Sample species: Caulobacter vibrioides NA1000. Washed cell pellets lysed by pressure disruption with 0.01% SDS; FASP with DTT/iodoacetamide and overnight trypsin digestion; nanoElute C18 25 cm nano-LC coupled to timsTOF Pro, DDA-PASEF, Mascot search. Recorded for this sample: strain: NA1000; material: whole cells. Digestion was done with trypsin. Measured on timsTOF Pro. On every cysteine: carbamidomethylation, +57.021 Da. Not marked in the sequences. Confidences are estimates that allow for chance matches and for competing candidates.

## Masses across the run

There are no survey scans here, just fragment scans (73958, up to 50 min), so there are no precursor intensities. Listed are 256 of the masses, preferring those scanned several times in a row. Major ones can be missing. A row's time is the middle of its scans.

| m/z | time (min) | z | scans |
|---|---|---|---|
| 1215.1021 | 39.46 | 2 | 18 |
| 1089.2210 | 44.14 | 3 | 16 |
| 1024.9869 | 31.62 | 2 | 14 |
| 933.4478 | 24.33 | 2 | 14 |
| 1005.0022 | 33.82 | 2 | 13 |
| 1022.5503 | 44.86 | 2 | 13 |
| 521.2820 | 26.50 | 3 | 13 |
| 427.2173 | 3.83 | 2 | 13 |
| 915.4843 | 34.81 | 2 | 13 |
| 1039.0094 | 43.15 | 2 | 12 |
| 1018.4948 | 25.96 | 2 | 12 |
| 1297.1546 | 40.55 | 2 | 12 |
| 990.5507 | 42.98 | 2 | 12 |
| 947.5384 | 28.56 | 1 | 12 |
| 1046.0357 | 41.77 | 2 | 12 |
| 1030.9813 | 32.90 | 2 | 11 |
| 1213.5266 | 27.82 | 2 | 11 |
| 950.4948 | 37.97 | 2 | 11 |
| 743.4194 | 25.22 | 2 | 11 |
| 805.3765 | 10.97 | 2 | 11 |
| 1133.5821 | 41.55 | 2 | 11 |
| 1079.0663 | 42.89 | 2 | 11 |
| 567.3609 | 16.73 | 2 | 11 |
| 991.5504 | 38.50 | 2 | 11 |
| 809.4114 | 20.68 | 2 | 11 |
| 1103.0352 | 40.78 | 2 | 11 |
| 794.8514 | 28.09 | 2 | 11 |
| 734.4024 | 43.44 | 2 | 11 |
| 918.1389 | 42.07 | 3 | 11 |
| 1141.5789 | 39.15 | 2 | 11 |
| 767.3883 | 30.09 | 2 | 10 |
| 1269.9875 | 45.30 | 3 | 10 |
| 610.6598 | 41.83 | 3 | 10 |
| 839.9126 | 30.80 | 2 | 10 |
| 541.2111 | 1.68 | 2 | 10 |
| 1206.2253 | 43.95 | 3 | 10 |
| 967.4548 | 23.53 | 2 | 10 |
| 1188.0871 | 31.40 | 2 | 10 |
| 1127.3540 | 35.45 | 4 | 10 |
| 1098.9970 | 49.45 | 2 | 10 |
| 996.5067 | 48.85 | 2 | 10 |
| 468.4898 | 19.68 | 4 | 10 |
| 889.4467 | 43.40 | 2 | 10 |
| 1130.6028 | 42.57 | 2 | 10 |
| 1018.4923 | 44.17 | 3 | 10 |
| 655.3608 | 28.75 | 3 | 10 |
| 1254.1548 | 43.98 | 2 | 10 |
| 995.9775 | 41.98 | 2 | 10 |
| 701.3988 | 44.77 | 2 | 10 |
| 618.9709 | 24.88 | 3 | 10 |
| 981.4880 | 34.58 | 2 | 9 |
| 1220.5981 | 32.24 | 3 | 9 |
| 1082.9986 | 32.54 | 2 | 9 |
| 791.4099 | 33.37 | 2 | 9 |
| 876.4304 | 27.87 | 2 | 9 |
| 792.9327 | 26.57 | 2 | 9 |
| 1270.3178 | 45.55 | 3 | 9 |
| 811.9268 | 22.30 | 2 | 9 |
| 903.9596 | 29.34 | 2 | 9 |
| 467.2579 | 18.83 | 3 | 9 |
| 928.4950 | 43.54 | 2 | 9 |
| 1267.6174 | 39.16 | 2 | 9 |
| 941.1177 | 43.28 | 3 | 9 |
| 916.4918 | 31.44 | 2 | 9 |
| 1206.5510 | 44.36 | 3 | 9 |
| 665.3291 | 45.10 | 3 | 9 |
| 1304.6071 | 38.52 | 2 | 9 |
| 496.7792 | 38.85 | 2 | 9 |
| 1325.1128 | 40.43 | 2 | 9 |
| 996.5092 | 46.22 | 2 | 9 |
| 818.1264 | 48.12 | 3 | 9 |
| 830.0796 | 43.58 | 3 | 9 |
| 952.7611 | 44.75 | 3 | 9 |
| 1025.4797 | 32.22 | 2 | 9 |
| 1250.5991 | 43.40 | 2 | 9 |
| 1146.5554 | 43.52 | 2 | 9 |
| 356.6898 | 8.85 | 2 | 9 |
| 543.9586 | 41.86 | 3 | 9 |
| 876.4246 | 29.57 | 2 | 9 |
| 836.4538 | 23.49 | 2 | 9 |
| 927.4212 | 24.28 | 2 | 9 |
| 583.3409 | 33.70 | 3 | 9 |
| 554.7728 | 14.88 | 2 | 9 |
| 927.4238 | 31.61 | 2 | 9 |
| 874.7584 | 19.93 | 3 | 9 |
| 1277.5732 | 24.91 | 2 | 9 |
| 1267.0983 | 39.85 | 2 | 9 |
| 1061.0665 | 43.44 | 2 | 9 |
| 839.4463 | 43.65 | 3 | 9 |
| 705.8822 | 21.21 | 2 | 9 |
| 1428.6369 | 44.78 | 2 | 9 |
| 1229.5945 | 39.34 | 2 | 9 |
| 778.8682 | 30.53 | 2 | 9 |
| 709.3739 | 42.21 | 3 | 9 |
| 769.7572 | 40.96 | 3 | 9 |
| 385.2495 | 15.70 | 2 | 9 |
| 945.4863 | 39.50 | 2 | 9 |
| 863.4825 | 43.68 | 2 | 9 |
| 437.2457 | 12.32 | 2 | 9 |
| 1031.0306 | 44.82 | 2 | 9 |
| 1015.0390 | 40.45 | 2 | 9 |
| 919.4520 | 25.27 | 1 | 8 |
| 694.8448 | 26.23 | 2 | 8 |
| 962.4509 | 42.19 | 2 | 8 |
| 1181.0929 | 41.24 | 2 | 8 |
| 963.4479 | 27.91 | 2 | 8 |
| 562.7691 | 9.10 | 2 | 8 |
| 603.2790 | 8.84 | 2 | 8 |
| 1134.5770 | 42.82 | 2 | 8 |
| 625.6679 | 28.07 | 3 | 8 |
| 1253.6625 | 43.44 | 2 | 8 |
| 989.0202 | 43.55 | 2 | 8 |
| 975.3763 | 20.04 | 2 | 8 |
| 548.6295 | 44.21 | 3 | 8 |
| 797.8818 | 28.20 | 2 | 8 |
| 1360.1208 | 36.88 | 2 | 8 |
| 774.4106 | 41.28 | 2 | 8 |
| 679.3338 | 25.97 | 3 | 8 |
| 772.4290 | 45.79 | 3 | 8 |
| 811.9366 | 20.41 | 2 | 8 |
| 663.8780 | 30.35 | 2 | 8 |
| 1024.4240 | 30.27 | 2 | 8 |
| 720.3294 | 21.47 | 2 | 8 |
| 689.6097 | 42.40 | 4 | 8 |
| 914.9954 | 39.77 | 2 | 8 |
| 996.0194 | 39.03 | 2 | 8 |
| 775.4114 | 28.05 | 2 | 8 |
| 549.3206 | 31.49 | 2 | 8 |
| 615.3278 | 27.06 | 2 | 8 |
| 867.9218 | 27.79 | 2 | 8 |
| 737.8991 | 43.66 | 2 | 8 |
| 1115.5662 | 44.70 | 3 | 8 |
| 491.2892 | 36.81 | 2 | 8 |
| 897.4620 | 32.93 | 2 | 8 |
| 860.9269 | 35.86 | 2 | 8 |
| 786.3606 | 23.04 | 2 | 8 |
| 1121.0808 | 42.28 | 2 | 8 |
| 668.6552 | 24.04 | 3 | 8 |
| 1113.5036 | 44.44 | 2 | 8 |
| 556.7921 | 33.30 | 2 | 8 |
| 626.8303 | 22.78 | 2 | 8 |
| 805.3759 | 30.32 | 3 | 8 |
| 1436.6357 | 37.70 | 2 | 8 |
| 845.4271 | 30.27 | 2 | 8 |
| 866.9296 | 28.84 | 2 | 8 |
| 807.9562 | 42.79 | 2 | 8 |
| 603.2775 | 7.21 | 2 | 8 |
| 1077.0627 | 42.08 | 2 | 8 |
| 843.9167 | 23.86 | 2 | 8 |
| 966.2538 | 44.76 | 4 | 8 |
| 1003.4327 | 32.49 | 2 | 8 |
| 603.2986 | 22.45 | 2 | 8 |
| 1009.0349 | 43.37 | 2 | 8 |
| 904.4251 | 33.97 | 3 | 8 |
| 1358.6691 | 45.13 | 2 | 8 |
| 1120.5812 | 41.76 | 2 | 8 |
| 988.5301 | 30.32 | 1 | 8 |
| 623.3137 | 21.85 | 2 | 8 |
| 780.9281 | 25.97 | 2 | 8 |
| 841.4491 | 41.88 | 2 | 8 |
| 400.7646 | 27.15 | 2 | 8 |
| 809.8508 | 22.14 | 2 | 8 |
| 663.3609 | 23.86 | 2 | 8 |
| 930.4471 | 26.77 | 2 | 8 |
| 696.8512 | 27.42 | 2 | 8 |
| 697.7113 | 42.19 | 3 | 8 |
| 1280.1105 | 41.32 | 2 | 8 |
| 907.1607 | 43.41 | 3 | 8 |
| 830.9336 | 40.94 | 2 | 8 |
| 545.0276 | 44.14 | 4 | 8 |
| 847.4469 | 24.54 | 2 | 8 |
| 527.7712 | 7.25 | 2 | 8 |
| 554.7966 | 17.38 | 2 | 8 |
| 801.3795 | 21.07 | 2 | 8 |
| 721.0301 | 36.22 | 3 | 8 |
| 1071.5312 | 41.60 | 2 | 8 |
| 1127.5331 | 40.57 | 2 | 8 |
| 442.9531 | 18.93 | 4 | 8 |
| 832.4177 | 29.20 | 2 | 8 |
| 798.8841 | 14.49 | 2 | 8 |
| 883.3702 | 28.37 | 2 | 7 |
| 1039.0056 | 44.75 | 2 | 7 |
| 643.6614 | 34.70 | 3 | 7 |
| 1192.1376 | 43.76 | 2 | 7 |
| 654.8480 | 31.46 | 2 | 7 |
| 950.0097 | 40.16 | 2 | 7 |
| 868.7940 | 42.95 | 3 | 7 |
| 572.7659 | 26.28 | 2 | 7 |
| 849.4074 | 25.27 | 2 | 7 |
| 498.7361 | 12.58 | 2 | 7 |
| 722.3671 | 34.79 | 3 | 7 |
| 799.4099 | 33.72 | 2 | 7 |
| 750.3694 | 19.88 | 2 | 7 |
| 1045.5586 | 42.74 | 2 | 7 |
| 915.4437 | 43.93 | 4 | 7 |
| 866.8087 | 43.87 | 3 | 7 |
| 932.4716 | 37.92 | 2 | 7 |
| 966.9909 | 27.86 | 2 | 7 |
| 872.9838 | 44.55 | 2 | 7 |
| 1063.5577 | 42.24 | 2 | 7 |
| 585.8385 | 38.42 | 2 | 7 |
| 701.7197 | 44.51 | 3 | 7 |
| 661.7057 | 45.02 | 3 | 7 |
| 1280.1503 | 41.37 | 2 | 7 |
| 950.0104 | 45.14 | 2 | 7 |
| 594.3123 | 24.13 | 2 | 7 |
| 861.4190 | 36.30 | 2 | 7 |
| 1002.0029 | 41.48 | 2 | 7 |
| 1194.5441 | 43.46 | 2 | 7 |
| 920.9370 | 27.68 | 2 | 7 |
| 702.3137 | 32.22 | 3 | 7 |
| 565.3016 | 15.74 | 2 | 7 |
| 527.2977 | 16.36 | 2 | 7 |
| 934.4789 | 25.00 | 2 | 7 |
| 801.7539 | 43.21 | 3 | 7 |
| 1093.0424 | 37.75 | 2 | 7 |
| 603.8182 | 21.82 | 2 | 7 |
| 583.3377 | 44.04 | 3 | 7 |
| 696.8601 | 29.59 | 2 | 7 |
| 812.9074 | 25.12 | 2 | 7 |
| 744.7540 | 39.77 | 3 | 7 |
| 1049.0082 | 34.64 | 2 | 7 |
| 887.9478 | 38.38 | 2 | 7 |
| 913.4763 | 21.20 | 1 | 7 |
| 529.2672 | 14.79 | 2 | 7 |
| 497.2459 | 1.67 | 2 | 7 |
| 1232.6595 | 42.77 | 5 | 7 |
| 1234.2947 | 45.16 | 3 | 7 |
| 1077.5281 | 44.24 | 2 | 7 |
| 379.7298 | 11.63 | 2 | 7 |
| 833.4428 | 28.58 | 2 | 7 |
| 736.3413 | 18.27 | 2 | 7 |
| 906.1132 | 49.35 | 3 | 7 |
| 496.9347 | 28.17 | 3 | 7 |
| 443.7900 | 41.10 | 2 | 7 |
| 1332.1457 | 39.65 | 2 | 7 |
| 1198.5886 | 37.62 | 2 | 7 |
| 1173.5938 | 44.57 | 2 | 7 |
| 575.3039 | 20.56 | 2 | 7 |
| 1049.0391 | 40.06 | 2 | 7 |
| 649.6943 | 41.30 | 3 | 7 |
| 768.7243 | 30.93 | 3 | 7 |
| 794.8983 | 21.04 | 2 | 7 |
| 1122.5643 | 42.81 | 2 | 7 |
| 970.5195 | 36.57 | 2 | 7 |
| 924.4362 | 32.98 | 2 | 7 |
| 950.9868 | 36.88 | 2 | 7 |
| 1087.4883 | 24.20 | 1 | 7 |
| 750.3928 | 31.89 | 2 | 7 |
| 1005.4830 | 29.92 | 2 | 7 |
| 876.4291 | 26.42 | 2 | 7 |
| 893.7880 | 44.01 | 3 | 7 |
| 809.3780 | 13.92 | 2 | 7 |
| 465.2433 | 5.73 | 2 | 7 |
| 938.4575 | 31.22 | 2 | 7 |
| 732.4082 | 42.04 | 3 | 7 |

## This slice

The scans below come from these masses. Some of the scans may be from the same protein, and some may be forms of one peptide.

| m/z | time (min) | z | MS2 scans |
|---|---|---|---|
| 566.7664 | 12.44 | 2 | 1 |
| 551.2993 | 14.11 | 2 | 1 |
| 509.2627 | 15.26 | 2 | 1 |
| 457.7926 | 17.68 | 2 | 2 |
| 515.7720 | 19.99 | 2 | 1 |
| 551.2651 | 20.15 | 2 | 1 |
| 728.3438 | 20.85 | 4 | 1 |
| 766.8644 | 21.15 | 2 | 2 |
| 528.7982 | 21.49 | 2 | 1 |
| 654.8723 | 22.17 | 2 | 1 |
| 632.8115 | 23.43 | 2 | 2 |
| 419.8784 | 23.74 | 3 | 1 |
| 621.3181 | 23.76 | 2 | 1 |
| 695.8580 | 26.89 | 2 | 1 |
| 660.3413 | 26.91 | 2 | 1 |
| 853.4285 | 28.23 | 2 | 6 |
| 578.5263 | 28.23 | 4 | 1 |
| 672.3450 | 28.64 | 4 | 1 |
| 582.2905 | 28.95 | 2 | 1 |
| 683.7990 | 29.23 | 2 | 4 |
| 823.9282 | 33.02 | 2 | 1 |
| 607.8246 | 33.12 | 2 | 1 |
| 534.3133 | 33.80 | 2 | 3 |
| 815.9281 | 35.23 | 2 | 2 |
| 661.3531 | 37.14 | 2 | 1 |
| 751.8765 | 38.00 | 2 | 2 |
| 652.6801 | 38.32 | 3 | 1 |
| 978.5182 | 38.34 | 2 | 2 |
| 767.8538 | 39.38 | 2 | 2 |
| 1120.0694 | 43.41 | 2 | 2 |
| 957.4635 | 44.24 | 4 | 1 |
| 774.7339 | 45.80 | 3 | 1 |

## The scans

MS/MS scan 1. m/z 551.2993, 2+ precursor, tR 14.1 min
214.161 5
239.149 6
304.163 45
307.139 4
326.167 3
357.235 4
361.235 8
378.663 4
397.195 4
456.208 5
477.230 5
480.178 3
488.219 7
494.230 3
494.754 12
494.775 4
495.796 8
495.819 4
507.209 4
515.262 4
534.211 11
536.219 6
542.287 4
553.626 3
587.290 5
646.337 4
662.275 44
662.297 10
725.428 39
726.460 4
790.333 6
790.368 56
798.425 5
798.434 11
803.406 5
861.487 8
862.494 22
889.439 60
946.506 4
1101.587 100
First choice: LVVKQDDER (0.99)
Source protein: Glutathione reductase (CCNA_02387, A0A0H3C9N8)
Peak annotations: y2 = 304.163; y4 = 534.211; y5 = 662.275; y6 = 790.368; y7 = 889.439; y8^2 = 494.754; b7 = 798.434; parent-H2O^2 = 542.287; parent = 1101.587

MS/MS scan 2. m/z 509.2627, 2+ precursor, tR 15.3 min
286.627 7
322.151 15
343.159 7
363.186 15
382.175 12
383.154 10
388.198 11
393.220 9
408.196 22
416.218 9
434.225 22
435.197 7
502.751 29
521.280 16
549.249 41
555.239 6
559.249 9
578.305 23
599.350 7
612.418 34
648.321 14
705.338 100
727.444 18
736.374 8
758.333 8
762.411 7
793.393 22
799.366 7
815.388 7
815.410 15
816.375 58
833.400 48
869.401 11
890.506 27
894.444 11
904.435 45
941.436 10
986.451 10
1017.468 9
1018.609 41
First choice: IAQGVDATDK (0.99)
Source protein: Methionine adenosyltransferase (metK, A0A0H3C5U2)
Peak annotations: y3 = 363.186; y4 = 434.225; y5 = 549.249; y6 = 648.321; y7 = 705.338; y8 = 833.400; y9 = 904.435; y4-H2O = 416.218; y8-H2O = 815.388; y8-NH3 = 816.375; y8-H2O^2 = 408.196; int(GVDA) = 343.159

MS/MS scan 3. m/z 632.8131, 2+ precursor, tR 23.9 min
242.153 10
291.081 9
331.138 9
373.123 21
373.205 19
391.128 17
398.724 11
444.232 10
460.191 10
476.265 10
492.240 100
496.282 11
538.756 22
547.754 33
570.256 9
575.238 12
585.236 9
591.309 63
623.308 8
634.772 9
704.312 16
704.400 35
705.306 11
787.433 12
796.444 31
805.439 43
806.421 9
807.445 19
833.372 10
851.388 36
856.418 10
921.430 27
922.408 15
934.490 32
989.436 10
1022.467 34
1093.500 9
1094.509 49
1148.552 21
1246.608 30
First choice: VACETLVTTN[+0.9840]R (0.90)
Source protein: Methionine adenosyltransferase (metK, A0A0H3C5U2)
Peak annotations: y4 = 492.240; y5 = 591.309; y6 = 704.400; y7 = 805.439; y8 = 934.490; y9 = 1094.509; y9^2 = 547.754; b3 = 331.138; b4 = 460.191; y7-H2O = 787.433; y9-H2O^2 = 538.756; b8-H2O = 856.418; int(CET) = 391.128

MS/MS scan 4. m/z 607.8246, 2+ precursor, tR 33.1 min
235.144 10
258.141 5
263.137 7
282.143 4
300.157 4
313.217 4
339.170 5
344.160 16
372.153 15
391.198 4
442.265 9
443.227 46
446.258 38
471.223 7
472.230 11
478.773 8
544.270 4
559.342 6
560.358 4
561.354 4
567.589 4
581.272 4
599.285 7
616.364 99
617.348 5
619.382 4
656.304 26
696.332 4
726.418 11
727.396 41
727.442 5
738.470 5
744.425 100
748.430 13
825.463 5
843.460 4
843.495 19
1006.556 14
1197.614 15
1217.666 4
First choice: [-18.0106]-EPYVQGLGLEK (0.75)
Source protein: Glutathione reductase (CCNA_02387, A0A0H3C9N8), if the peptide is right
Peak annotations: y4 = 446.258; y5 = 559.342; y6 = 616.364; y7 = 744.425; y8 = 843.495; y9 = 1006.556; b3 = 372.153; b4 = 471.223; b5 = 599.285; b6 = 656.304; y2-H2O = 258.141; y7-H2O = 726.418; y7-NH3 = 727.396; b5-H2O = 581.272; a3 = 344.160; a4 = 443.227; int(YV-CO) = 235.144; int(YV) = 263.137; int(GLE-H2O) = 282.143; int(GLE) = 300.157; int(YVQ) = 391.198

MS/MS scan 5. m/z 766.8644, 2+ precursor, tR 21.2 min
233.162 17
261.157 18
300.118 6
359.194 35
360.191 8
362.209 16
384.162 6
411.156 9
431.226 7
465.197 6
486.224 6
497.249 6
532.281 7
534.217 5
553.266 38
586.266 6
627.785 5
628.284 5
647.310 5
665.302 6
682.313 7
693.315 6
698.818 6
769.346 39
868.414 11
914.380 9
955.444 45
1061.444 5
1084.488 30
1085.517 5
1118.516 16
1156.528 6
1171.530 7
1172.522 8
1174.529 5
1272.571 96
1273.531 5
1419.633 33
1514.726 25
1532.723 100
First choice: IFTSESVSEGHPDK (0.99)
Source protein: Methionine adenosyltransferase (metK, A0A0H3C5U2)
Peak annotations: y3 = 359.194; y5 = 553.266; y6 = 682.313; y7 = 769.346; y8 = 868.414; y9 = 955.444; y10 = 1084.488; y11 = 1171.530; y11^2 = 586.266; y12 = 1272.571; y13 = 1419.633; b2 = 261.157; b3 = 362.209; b6 = 665.302; b11 = 1174.529; y12-H2O^2 = 627.785; y12-NH3^2 = 628.284; b4-H2O = 431.226; b6-H2O = 647.310; b11-H2O = 1156.528; a2 = 233.162; parent = 1532.723; int(FTSE) = 465.197

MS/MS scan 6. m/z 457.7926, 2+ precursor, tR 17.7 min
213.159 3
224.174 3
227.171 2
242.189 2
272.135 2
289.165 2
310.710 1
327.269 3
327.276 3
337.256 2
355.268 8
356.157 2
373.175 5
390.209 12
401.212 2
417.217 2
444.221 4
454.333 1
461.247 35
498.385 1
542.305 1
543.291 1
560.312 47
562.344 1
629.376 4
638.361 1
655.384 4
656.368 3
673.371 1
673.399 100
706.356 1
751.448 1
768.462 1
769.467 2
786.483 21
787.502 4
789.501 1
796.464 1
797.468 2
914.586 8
First choice: KILVATGGR (0.99)
Source protein: Glutathione reductase (CCNA_02387, A0A0H3C9N8)
Peak annotations: y3 = 289.165; y4 = 390.209; y5 = 461.247; y6 = 560.312; y7 = 673.399; y8 = 786.483; b2 = 242.189; b3 = 355.268; b4 = 454.333; y3-NH3 = 272.135; y5-NH3 = 444.221; y6-H2O = 542.305; y6-NH3 = 543.291; y7-H2O = 655.384; y7-NH3 = 656.368; y8-H2O = 768.462; y8-NH3 = 769.467; b2-H2O = 224.174; b3-H2O = 337.256; a3 = 327.276; int(LV) = 213.159

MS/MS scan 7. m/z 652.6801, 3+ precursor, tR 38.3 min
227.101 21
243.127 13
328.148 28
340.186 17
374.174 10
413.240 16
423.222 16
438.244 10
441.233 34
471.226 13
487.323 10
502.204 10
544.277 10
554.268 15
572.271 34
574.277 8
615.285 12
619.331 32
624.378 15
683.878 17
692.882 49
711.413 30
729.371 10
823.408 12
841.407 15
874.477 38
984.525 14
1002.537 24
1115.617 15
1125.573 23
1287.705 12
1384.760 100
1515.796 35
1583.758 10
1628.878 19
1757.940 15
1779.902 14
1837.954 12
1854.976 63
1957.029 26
First choice: TPELMPATLQYSHNILK (0.99)
Source protein: Methionine adenosyltransferase (metK, A0A0H3C5U2)
Peak annotations: y4 = 487.323; y5 = 624.378; y6 = 711.413; y7 = 874.477; y8 = 1002.537; y9 = 1115.617; y11 = 1287.705; y12 = 1384.760; y12^2 = 692.882; y13 = 1515.796; y14 = 1628.878; y15 = 1757.940; y16 = 1854.976; b3 = 328.148; b4 = 441.233; b5 = 572.271; b8 = 841.407; b14 = 1583.758; y8-H2O = 984.525; y12-H2O^2 = 683.878; y16-NH3 = 1837.954; b4-H2O = 423.222; b5-H2O = 554.268; b8-H2O = 823.408; a4 = 413.240; a5 = 544.277; int(PE) = 227.101; int(PEL) = 340.186; int(ELM) = 374.174; int(PELM) = 471.226; int(YSHN) = 502.204

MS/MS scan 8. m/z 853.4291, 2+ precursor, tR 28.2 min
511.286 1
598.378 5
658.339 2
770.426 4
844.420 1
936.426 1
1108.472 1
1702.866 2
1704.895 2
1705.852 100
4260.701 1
First choice: SQVTLEYDGN[+0.9840]GRPLR (0.60)
Source protein: Methionine adenosyltransferase (metK, A0A0H3C5U2), if the peptide is right
Peak annotations: y5 = 598.378; y7 = 770.426; b6 = 658.339; b8 = 936.426; b10 = 1108.472; b5-H2O = 511.286; parent-H2O^2 = 844.420; parent = 1705.852

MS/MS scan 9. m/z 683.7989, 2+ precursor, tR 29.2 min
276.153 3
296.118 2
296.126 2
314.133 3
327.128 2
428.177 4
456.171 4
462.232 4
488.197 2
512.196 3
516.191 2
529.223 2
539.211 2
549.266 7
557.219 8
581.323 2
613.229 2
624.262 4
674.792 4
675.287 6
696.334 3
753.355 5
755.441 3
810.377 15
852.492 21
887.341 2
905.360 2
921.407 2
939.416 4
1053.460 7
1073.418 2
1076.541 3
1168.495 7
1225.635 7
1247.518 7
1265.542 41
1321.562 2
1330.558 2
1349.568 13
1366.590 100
First choice: TPDNEGGFSWEK (0.99)
Source protein: Methionine adenosyltransferase (metK, A0A0H3C5U2)
Peak annotations: y2 = 276.153; y3 = 462.232; y4 = 549.266; y5 = 696.334; y6 = 753.355; y7 = 810.377; y8 = 939.416; y9 = 1053.460; y10 = 1168.495; y11 = 1265.542; b3 = 314.133; b4 = 428.177; b5 = 557.219; b9 = 905.360; y8-H2O = 921.407; y11-H2O = 1247.518; y11-H2O^2 = 624.262; b3-H2O = 296.126; b5-H2O = 539.211; a5 = 529.223; parent-H2O^2 = 674.792; parent-NH3^2 = 675.287; parent = 1366.590; int(PDN) = 327.128; int(PDNE) = 456.171

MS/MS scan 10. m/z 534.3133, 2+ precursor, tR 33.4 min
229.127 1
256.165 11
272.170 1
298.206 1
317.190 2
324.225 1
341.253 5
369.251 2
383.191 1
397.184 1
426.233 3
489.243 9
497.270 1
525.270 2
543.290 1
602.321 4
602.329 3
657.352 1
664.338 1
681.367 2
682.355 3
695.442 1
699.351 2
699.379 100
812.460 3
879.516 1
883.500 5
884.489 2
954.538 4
First choice: IAAIPLGDAAR (0.99)
Source protein: beta-N-acetylhexosaminidase (CCNA_00456, A0A0H3C3S4)
Peak annotations: y3 = 317.190; y5 = 489.243; y6 = 602.329; y7 = 699.379; y8 = 812.460; y9 = 883.500; y10 = 954.538; b3 = 256.165; b4 = 369.251; y2-NH3 = 229.127; y7-H2O = 681.367; y7-NH3 = 682.355; a4 = 341.253; int(PLGD) = 383.191; int(PLGDAA) = 525.270

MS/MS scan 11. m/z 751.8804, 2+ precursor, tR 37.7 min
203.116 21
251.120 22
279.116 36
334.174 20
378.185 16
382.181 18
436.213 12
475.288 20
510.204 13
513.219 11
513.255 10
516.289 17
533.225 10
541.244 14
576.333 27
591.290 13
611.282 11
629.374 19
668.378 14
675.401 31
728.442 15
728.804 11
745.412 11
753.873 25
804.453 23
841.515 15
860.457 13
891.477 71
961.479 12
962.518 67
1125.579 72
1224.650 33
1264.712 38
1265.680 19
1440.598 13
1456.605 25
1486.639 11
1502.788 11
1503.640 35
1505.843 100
First choice: FMVYASEVTSQLK (0.99)
Source protein: Glutathione reductase (CCNA_02387, A0A0H3C9N8)
Peak annotations: y4 = 475.288; y5 = 576.333; y6 = 675.401; y7 = 804.453; y8 = 891.477; y9 = 962.518; y10 = 1125.579; y11 = 1224.650; b2 = 279.116; b3 = 378.185; b4 = 541.244; a2 = 251.120; a4 = 513.255; int(VYA) = 334.174

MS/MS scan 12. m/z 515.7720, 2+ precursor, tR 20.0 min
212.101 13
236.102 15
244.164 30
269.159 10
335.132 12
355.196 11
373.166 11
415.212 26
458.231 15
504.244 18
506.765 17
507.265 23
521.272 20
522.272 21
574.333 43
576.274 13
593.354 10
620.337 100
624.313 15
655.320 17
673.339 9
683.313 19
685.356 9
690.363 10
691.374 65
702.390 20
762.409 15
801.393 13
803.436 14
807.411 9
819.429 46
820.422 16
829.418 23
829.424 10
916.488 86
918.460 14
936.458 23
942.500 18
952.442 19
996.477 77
First choice: NPGAAVNYPK (0.99)
Source protein: beta-N-acetylhexosaminidase (CCNA_00456, A0A0H3C3S4)
Peak annotations: y2 = 244.164; y4 = 521.272; y5 = 620.337; y6 = 691.374; y7 = 762.409; y8 = 819.429; y9 = 916.488; b2 = 212.101; b7 = 624.313; y4-NH3 = 504.244; parent-H2O^2 = 506.765

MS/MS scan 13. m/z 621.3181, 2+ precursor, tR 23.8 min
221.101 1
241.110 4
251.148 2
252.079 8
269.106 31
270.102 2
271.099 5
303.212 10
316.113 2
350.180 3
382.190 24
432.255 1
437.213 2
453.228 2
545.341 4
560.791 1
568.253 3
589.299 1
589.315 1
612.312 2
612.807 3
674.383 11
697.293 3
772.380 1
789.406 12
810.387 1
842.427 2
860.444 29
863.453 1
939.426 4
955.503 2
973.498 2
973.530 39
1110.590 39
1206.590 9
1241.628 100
First choice: MHLADELEKR (0.99)
Source protein: Glutathione reductase (CCNA_02387, A0A0H3C9N8)
Peak annotations: y2 = 303.212; y3 = 432.255; y4 = 545.341; y5 = 674.383; y6 = 789.406; y7 = 860.444; y8 = 973.530; y9 = 1110.590; b2 = 269.106; b3 = 382.190; b4 = 453.228; b5 = 568.253; b6 = 697.293; b7 = 810.387; b8 = 939.426; y6-NH3 = 772.380; y7-H2O = 842.427; a2 = 241.110; parent-H2O^2 = 612.312; parent-NH3^2 = 612.807; parent = 1241.628; int(HL) = 251.148; int(ADE) = 316.113; int(HLAD) = 437.213

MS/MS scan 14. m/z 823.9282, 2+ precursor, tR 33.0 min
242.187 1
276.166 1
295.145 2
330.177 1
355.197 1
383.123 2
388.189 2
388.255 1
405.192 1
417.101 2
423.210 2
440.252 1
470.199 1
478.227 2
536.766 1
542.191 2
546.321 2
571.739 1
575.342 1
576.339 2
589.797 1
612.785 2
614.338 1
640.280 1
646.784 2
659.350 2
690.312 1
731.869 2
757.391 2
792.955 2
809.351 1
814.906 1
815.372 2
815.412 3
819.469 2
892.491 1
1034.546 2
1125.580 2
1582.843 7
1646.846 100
Against scan 11, the neutral mass is about 144.10 Da heavier. Recurring here: that scan's y5 and y10. Moved by the same mass: scan 11's b2 to 423.210 (b3 here).
First choice: KFM[+15.9949]VYASEVTSQLK (0.90)
Source protein: Glutathione reductase (CCNA_02387, A0A0H3C9N8)
Peak annotations: y3 = 388.255; y5 = 576.339; y10 = 1125.580; b2 = 276.166; b3 = 423.210; y2-H2O = 242.187; b3-H2O = 405.192; parent-H2O^2 = 814.906; parent-NH3^2 = 815.412; parent = 1646.846

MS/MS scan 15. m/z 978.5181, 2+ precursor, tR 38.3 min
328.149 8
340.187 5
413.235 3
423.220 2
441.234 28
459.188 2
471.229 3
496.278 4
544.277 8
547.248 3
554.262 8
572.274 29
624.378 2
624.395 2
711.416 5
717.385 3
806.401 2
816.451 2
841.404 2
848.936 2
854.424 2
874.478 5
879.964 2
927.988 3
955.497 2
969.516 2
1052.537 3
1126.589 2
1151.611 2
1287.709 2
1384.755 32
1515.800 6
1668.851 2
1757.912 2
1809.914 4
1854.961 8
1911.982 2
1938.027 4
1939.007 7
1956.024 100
Same neutral mass as scan 7, in a different charge state and at about the same time. The peaks in common include scan 7's y5, y6, y7, y11, y12, y13, y15 and y16.
First choice: TPELMPATLQYSHNILK (0.99)
Source protein: Methionine adenosyltransferase (metK, A0A0H3C5U2)
Peak annotations: y5 = 624.378; y6 = 711.416; y7 = 874.478; y11 = 1287.709; y12 = 1384.755; y13 = 1515.800; y15 = 1757.912; y16 = 1854.961; y16^2 = 927.988; b3 = 328.149; b4 = 441.234; b5 = 572.274; b8 = 841.404; b15^2 = 848.936; b16 = 1809.914; b4-H2O = 423.220; b5-H2O = 554.262; a5 = 544.277; parent-H2O^2 = 969.516; parent = 1956.024; int(PEL) = 340.187; int(PELM) = 471.229

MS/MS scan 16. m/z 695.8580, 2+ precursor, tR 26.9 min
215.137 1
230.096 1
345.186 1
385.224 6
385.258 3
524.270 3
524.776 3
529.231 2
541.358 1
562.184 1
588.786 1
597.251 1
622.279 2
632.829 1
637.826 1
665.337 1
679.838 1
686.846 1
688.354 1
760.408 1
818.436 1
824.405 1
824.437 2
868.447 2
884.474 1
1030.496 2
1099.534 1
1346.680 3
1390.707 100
First choice: TLEYDGNGRPLR (0.90)
Source protein: Methionine adenosyltransferase (metK, A0A0H3C5U2)
Peak annotations: y3 = 385.258; y4 = 541.358; y7^2 = 385.224; y8 = 884.474; y9^2 = 524.270; y10^2 = 588.786; b2 = 215.137; b5 = 622.279; y9-NH3 = 1030.496; parent-H2O^2 = 686.846; parent = 1390.707; y9^2 13C = 524.776

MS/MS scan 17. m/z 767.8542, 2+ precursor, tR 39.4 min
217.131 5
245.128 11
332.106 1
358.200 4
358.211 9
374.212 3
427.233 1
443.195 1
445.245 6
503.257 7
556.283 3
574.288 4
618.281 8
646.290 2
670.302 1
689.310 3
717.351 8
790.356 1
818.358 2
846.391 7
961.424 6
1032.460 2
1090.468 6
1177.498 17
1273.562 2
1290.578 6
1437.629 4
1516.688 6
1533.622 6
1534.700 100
First choice: PFLSEDEVDEQAR (0.99)
Source protein: Exodeoxyribonuclease III (CCNA_02090, A0A0H3C856)
Peak annotations: y3 = 374.212; y4 = 503.257; y5 = 618.281; y6 = 717.351; y7 = 846.391; y8 = 961.424; y9 = 1090.468; y10 = 1177.498; y11 = 1290.578; y12 = 1437.629; b2 = 245.128; b3 = 358.211; b4 = 445.245; b5 = 574.288; b6 = 689.310; b7 = 818.358; b9 = 1032.460; y11-NH3 = 1273.562; b4-H2O = 427.233; b5-H2O = 556.283; a2 = 217.131; a7 = 790.356; parent = 1534.700; int(SED) = 332.106

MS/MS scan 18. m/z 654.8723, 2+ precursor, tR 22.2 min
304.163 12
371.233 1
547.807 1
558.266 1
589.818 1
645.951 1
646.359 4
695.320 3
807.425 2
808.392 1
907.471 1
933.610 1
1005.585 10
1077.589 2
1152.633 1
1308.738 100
First choice: LTGLVIHRDER (0.60)
Source protein: Exodeoxyribonuclease III (CCNA_02090, A0A0H3C856), if the peptide is right
Peak annotations: y2 = 304.163; y9^2 = 547.807; b9 = 1005.585; y4-NH3 = 558.266; y5-NH3 = 695.320; y6-H2O = 807.425; y6-NH3 = 808.392; y7-NH3 = 907.471; y9-NH3 = 1077.589; y10-NH3^2 = 589.818; parent-NH3^2 = 646.359; parent = 1308.738

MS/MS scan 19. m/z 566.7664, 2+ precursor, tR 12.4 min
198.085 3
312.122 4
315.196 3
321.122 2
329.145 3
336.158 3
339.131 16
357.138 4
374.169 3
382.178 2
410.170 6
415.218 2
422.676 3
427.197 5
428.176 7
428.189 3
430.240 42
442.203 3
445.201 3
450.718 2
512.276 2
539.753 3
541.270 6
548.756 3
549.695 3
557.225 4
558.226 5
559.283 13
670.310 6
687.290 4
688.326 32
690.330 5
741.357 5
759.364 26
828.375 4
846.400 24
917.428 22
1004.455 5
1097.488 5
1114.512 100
First choice: QSASAEEPTGR (0.99)
Source protein: beta-N-acetylhexosaminidase (CCNA_00456, A0A0H3C3S4)
Peak annotations: y4 = 430.240; y5 = 559.283; y6 = 688.326; y7 = 759.364; y8 = 846.400; y9 = 917.428; y10 = 1004.455; b4 = 374.169; b5 = 445.201; y5-H2O = 541.270; y6-H2O = 670.310; y6-NH3^2 = 336.158; y7-H2O = 741.357; y8-H2O = 828.375; b2-H2O = 198.085; b4-NH3 = 357.138; b5-H2O = 427.197; b5-NH3 = 428.176; b6-NH3 = 557.225

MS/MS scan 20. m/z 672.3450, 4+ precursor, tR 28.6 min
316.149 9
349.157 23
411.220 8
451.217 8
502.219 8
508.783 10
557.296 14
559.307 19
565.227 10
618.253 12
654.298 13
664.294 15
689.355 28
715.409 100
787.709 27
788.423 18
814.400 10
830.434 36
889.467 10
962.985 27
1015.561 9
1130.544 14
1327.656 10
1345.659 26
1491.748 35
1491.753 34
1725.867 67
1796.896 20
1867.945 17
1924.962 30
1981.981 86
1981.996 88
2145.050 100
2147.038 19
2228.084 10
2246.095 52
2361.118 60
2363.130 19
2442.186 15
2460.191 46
First choice: IIVDTYGGAAPHGGGAFSGKDPTKVDR (0.99)
Source protein: Methionine adenosyltransferase (metK, A0A0H3C5U2)
Peak annotations: y6 = 715.409; y7 = 830.434; y9 = 1015.561; y13^2 = 689.355; y15 = 1491.753; y17 = 1725.867; y18 = 1796.896; y19 = 1867.945; y20 = 1924.962; y20^2 = 962.985; y21 = 1981.981; y22 = 2145.050; y23 = 2246.095; y24 = 2361.118; y24^3 = 787.709; y25 = 2460.191; y23-H2O = 2228.084; y25-H2O = 2442.186; int(VDT) = 316.149

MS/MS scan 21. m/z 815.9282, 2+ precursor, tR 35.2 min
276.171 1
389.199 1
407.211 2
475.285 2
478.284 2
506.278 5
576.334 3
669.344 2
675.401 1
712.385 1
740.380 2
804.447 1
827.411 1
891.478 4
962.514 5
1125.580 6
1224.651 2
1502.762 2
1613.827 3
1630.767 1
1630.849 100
Against scan 14, this peptide measures about 16.00 Da lighter. The peaks in common include that scan's b2, y5 and y10. Moved by the same mass: scan 14's b3 to 407.211.
First choice: KFMVYASEVTSQLK (0.99)
Source protein: Glutathione reductase (CCNA_02387, A0A0H3C9N8)
Peak annotations: y4 = 475.285; y5 = 576.334; y6 = 675.401; y7 = 804.447; y8 = 891.478; y9 = 962.514; y10 = 1125.580; y11 = 1224.651; y13 = 1502.762; b2 = 276.171; b3 = 407.211; b4 = 506.278; b5 = 669.344; b6 = 740.380; b7 = 827.411; b3-H2O = 389.199; a4 = 478.284; a6 = 712.385; parent = 1630.849

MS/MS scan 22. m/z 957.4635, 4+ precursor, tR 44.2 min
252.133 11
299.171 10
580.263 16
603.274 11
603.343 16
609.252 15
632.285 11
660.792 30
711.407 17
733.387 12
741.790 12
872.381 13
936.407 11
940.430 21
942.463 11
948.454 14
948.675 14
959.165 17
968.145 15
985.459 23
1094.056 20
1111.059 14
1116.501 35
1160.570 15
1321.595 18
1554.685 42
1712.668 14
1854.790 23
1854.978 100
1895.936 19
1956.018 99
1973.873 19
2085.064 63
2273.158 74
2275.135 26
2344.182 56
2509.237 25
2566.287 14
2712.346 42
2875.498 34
First choice: KEEGAGDQGIMFGYASTETPELMPATLQYSHNILK (0.90)
Source protein: Methionine adenosyltransferase (metK, A0A0H3C5U2)
Peak annotations: y6 = 711.407; y16 = 1854.978; y17 = 1956.018; y18 = 2085.064; y20 = 2273.158; y21 = 2344.182; b9 = 872.381; b10 = 985.459; b11 = 1116.501; b12^2 = 632.285; b13^2 = 660.792; b15 = 1554.685; b18^2 = 936.407; b18-NH3 = 1854.790; int(QGI) = 299.171

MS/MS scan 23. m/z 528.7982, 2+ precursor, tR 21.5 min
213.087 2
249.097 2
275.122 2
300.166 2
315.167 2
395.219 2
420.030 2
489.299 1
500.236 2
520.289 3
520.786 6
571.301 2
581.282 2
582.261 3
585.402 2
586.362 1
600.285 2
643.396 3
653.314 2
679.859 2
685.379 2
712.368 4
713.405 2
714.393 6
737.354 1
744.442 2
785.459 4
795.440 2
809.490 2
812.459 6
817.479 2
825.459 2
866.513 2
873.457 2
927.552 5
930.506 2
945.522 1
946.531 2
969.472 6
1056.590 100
First choice: RDAAANLIGR (0.90)
Source protein: N-carbamoyl-L-amino acid hydrolase (CCNA_02686, A0A0H3CAG9)
Peak annotations: y6 = 643.396; y8 = 785.459; b7 = 712.368; b8 = 825.459; b6-H2O = 581.282; b6-NH3 = 582.261; parent-NH3^2 = 520.289; parent = 1056.590

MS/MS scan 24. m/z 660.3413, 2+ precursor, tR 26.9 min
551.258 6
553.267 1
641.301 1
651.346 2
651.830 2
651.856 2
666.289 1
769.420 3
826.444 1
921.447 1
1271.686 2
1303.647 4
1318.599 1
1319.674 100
First choice: RLEAALDGMTSR (0.90)
Source protein: Glycosyltransferase (CCNA_03277, A0A0H3CEG8)
Peak annotations: y5 = 551.258; y6 = 666.289; y9 = 921.447; b7 = 769.420; b8 = 826.444; parent-NH3^2 = 651.830; parent = 1319.674

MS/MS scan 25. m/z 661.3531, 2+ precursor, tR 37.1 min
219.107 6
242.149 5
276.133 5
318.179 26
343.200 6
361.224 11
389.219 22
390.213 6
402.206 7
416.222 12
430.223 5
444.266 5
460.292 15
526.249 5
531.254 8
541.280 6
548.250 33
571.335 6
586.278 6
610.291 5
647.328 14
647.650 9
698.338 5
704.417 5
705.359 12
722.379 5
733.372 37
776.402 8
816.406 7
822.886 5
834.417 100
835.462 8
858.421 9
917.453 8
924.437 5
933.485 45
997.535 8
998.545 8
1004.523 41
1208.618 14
First choice: LGFAVTAIDASEK (0.90)
Source protein: Ubiquinone biosynthesis O-methyltransferase (ubiG, B8H209)
Peak annotations: y7 = 733.372; y8 = 834.417; y9 = 933.485; y10 = 1004.523; y12 = 1208.618; b3 = 318.179; b4 = 389.219; y8-H2O = 816.406; a4 = 361.224; int(GFA) = 276.133

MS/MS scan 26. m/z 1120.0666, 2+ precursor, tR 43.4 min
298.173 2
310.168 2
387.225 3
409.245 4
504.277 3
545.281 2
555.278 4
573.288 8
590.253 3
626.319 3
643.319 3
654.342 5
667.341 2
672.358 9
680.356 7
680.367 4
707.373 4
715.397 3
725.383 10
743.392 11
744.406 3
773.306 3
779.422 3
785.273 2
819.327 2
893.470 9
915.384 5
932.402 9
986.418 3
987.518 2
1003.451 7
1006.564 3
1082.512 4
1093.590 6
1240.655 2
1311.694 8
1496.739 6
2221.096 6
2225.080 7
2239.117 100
First choice: TTLAGEVAPFGLSQAEYELSR (0.90)
Source protein: Protein NO VEIN C-terminal domain-containing protein (CCNA_01081, A0A0H3C6F8)
Peak annotations: y4 = 504.277; y5 = 667.341; y9 = 1082.512; y13 = 1496.739; b4 = 387.225; b6 = 573.288; b7 = 672.358; b8 = 743.392; b10 = 987.518; b3-H2O = 298.173; b6-H2O = 555.278; b7-H2O = 654.342; b8-H2O = 725.383; a8 = 715.397; parent = 2239.117

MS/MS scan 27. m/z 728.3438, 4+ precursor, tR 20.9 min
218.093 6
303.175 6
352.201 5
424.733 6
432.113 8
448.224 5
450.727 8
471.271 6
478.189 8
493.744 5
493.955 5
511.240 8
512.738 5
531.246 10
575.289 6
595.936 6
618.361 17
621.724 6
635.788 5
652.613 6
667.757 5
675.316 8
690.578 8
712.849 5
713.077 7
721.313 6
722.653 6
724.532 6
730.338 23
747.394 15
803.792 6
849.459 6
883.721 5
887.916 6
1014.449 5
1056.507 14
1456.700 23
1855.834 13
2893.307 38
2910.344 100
First choice: unidentified

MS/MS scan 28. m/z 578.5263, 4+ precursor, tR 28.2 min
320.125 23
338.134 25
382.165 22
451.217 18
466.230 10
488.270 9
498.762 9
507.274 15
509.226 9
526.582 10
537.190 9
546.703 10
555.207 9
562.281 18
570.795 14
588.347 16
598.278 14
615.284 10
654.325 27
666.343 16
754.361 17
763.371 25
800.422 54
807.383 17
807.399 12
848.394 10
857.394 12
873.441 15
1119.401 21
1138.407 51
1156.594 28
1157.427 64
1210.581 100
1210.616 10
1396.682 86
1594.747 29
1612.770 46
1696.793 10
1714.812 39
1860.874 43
First choice: SSYIFTSESVSEGHPDKVADR (0.99)
Source protein: Methionine adenosyltransferase (metK, A0A0H3C5U2)
Peak annotations: y5 = 588.347; y7 = 800.422; y10^2 = 562.281; y11 = 1210.581; y13 = 1396.682; y13^3 = 466.230; y14^2 = 763.371; y15 = 1612.770; y16^2 = 857.394; y17 = 1860.874; b3 = 338.134; b4 = 451.217; b5 = 598.278; y14-H2O^2 = 754.361; y15-H2O = 1594.747; y16-NH3 = 1696.793; y16-H2O^2 = 848.394; b3-H2O = 320.125

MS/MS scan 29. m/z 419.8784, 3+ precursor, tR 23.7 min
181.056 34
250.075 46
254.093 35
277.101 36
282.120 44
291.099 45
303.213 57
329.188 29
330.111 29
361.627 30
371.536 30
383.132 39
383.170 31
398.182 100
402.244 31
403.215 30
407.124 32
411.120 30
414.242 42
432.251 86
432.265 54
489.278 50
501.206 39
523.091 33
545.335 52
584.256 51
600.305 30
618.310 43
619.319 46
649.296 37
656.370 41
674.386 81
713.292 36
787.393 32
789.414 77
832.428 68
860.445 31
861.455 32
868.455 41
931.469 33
Compared with scan 13, this peptide measures about 15.99 Da heavier. The peaks in common include scan 13's y2, y3, y4, y5, y6 and y7. Shifted by that mass: that scan's b3 to 398.182, b5 to 584.256, b6 to 713.292.
First choice: M[+15.9949]HLADELEKR (0.99)
Source protein: Glutathione reductase (CCNA_02387, A0A0H3C9N8)
Peak annotations: y2 = 303.213; y3 = 432.251; y4 = 545.335; y5 = 674.386; y6 = 789.414; y7 = 860.445; b3 = 398.182; b5 = 584.256; b6 = 713.292; y3-H2O = 414.242; y5-H2O = 656.370; y5-NH3^2 = 329.188; b6-CH4SO = 649.296; y7 13C = 861.455

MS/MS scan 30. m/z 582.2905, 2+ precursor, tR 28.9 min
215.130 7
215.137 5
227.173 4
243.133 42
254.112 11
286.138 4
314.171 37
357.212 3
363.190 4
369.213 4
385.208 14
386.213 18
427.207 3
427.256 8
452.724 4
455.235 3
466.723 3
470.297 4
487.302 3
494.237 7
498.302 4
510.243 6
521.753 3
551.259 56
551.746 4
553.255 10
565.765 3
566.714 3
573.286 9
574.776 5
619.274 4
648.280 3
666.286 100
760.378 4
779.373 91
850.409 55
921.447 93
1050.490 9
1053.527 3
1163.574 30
Against scan 24, this peptide measures about 156.10 Da lighter. Shared peaks include that scan's y5, y6 and y9.
First choice: LEAALDGMTSR (0.99)
Source protein: Glycosyltransferase (CCNA_03277, A0A0H3CEG8)
Peak annotations: y4 = 494.237; y5 = 551.259; y6 = 666.286; y7 = 779.373; y8 = 850.409; y9 = 921.447; y10 = 1050.490; b2 = 243.133; b3 = 314.171; b4 = 385.208; y6-H2O = 648.280; a2 = 215.137; a4 = 357.212; parent-H2O^2 = 573.286; parent = 1163.574; int(LDG) = 286.138

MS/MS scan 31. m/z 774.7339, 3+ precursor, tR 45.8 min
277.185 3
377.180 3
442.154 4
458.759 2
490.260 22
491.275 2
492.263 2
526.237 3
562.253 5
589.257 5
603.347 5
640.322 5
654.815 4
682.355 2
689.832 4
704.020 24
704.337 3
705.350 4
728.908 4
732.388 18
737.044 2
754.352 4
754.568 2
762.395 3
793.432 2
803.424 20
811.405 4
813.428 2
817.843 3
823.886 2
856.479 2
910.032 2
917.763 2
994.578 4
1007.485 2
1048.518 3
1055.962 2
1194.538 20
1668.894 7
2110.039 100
First choice: LVPDNDPDRLAEALAELISDR (0.90)
Source protein: Glycosyltransferase (CCNA_03277, A0A0H3CEG8)
Peak annotations: y3 = 377.180; y4 = 490.260; y5 = 603.347; y6 = 732.388; y7 = 803.424; y8^2 = 458.759; y13^2 = 728.908; y15 = 1668.894; y19 = 2110.039; y19^3 = 704.020; y20^3 = 737.044; int(PDND) = 442.154; int(PDRLAE) = 682.355

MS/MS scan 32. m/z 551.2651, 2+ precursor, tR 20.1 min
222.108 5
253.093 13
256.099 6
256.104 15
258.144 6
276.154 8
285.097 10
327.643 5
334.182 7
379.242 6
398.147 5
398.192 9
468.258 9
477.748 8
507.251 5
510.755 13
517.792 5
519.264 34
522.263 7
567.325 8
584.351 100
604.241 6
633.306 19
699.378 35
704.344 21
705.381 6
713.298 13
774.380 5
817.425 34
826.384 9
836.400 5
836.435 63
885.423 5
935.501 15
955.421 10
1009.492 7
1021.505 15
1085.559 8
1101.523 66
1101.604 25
Against scan 29, the neutral mass is about 156.10 Da lighter. Recurring here: scan 29's b3 and b6. Shifted by that mass: scan 29's y3 to 276.154 (y2 here), y6 to 633.306 (y5 here), y7 to 704.344 (y6 here).
First choice: M[+15.9949]HLADELEK (0.99)
Source protein: Glutathione reductase (CCNA_02387, A0A0H3C9N8)
Peak annotations: y2 = 276.154; y5 = 633.306; y6 = 704.344; y7 = 817.425; y8^2 = 477.748; b2 = 285.097; b3 = 398.192; b6 = 713.298; b7 = 826.384; b8 = 955.421; y2-H2O = 258.144; parent-CH4SO^2 = 519.264; parent = 1101.523

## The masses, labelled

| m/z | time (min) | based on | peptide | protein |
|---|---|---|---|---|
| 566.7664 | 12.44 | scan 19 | QSASAEEPTGR | beta-N-acetylhexosaminidase (A0A0H3C3S4) |
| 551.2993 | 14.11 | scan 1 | LVVKQDDER | Glutathione reductase (A0A0H3C9N8) |
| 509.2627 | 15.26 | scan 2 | IAQGVDATDK | metK |
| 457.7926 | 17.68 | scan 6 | KILVATGGR | Glutathione reductase (A0A0H3C9N8) |
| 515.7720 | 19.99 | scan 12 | NPGAAVNYPK | beta-N-acetylhexosaminidase (A0A0H3C3S4) |
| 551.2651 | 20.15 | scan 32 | M[+15.9949]HLADELEK | Glutathione reductase (A0A0H3C9N8) |
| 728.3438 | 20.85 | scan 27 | unknown | - |
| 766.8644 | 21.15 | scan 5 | IFTSESVSEGHPDK | metK |
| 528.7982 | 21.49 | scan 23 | RDAAANLIGR | N-carbamoyl-L-amino acid hydrolase (A0A0H3CAG9) |
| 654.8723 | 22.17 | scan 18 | LTGLVIHRDER (uncertain) | Exodeoxyribonuclease III (A0A0H3C856), if the peptide is right |
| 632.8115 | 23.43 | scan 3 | VACETLVTTN[+0.9840]R | metK |
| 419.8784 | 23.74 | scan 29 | M[+15.9949]HLADELEKR | Glutathione reductase (A0A0H3C9N8) |
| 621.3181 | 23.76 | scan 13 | MHLADELEKR | Glutathione reductase (A0A0H3C9N8) |
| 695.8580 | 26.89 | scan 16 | TLEYDGNGRPLR | metK |
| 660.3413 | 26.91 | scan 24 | RLEAALDGMTSR | Glycosyltransferase (A0A0H3CEG8) |
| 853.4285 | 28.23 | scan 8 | SQVTLEYDGN[+0.9840]GRPLR (uncertain) | metK, if the peptide is right |
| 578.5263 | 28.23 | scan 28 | SSYIFTSESVSEGHPDKVADR | metK |
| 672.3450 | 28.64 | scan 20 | IIVDTYGGAAPHGGGAFSGKDPTKVDR | metK |
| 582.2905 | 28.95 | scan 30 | LEAALDGMTSR | Glycosyltransferase (A0A0H3CEG8) |
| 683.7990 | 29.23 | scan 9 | TPDNEGGFSWEK | metK |
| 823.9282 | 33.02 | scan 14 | KFM[+15.9949]VYASEVTSQLK | Glutathione reductase (A0A0H3C9N8) |
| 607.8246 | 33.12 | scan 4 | [-18.0106]-EPYVQGLGLEK (uncertain) | Glutathione reductase (A0A0H3C9N8), if the peptide is right |
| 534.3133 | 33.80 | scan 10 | IAAIPLGDAAR | beta-N-acetylhexosaminidase (A0A0H3C3S4) |
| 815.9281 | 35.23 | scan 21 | KFMVYASEVTSQLK | Glutathione reductase (A0A0H3C9N8) |
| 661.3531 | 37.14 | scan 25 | LGFAVTAIDASEK | ubiG |
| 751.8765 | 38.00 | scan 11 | FMVYASEVTSQLK | Glutathione reductase (A0A0H3C9N8) |
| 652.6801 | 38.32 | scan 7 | TPELMPATLQYSHNILK | metK |
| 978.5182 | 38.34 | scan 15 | TPELMPATLQYSHNILK | metK |
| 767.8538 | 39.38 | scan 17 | PFLSEDEVDEQAR | Exodeoxyribonuclease III (A0A0H3C856) |
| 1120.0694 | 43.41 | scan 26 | TTLAGEVAPFGLSQAEYELSR | Protein NO VEIN C-terminal domain-containing protein (A0A0H3C6F8) |
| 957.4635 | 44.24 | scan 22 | KEEGAGDQGIMFGYASTETPELMPATLQYSHNILK | metK |
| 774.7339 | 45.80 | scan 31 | LVPDNDPDRLAEALAELISDR | Glycosyltransferase (A0A0H3CEG8) |

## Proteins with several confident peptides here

- Scans 1, 6, 11, 13, 14, 21, 29 and 32: 6 peptides of Glutathione reductase (CCNA_02387, A0A0H3C9N8). These scans cover residues 52-65, 141-149, 219-228 and 397-405 of its 466 residues. Scan 4 may belong here too.
- Scans 2, 3, 5, 7, 9, 15, 16, 20, 22 and 28: 9 peptides of Methionine adenosyltransferase (metK, A0A0H3C5U2). These scans cover residues 4-24, 42-52, 118-162, 185-196, 267-293 and 385-396 of its 407 residues. Scan 8 may belong here too.
- Scans 10, 12 and 19: 3 peptides of beta-N-acetylhexosaminidase (CCNA_00456, A0A0H3C3S4). These scans cover residues 220-229, 421-431 and 703-713 of its 757 residues.
- Scans 24, 30 and 31: 3 peptides of Glycosyltransferase (CCNA_03277, A0A0H3CEG8). These scans cover residues 291-311 and 337-348 of its 349 residues.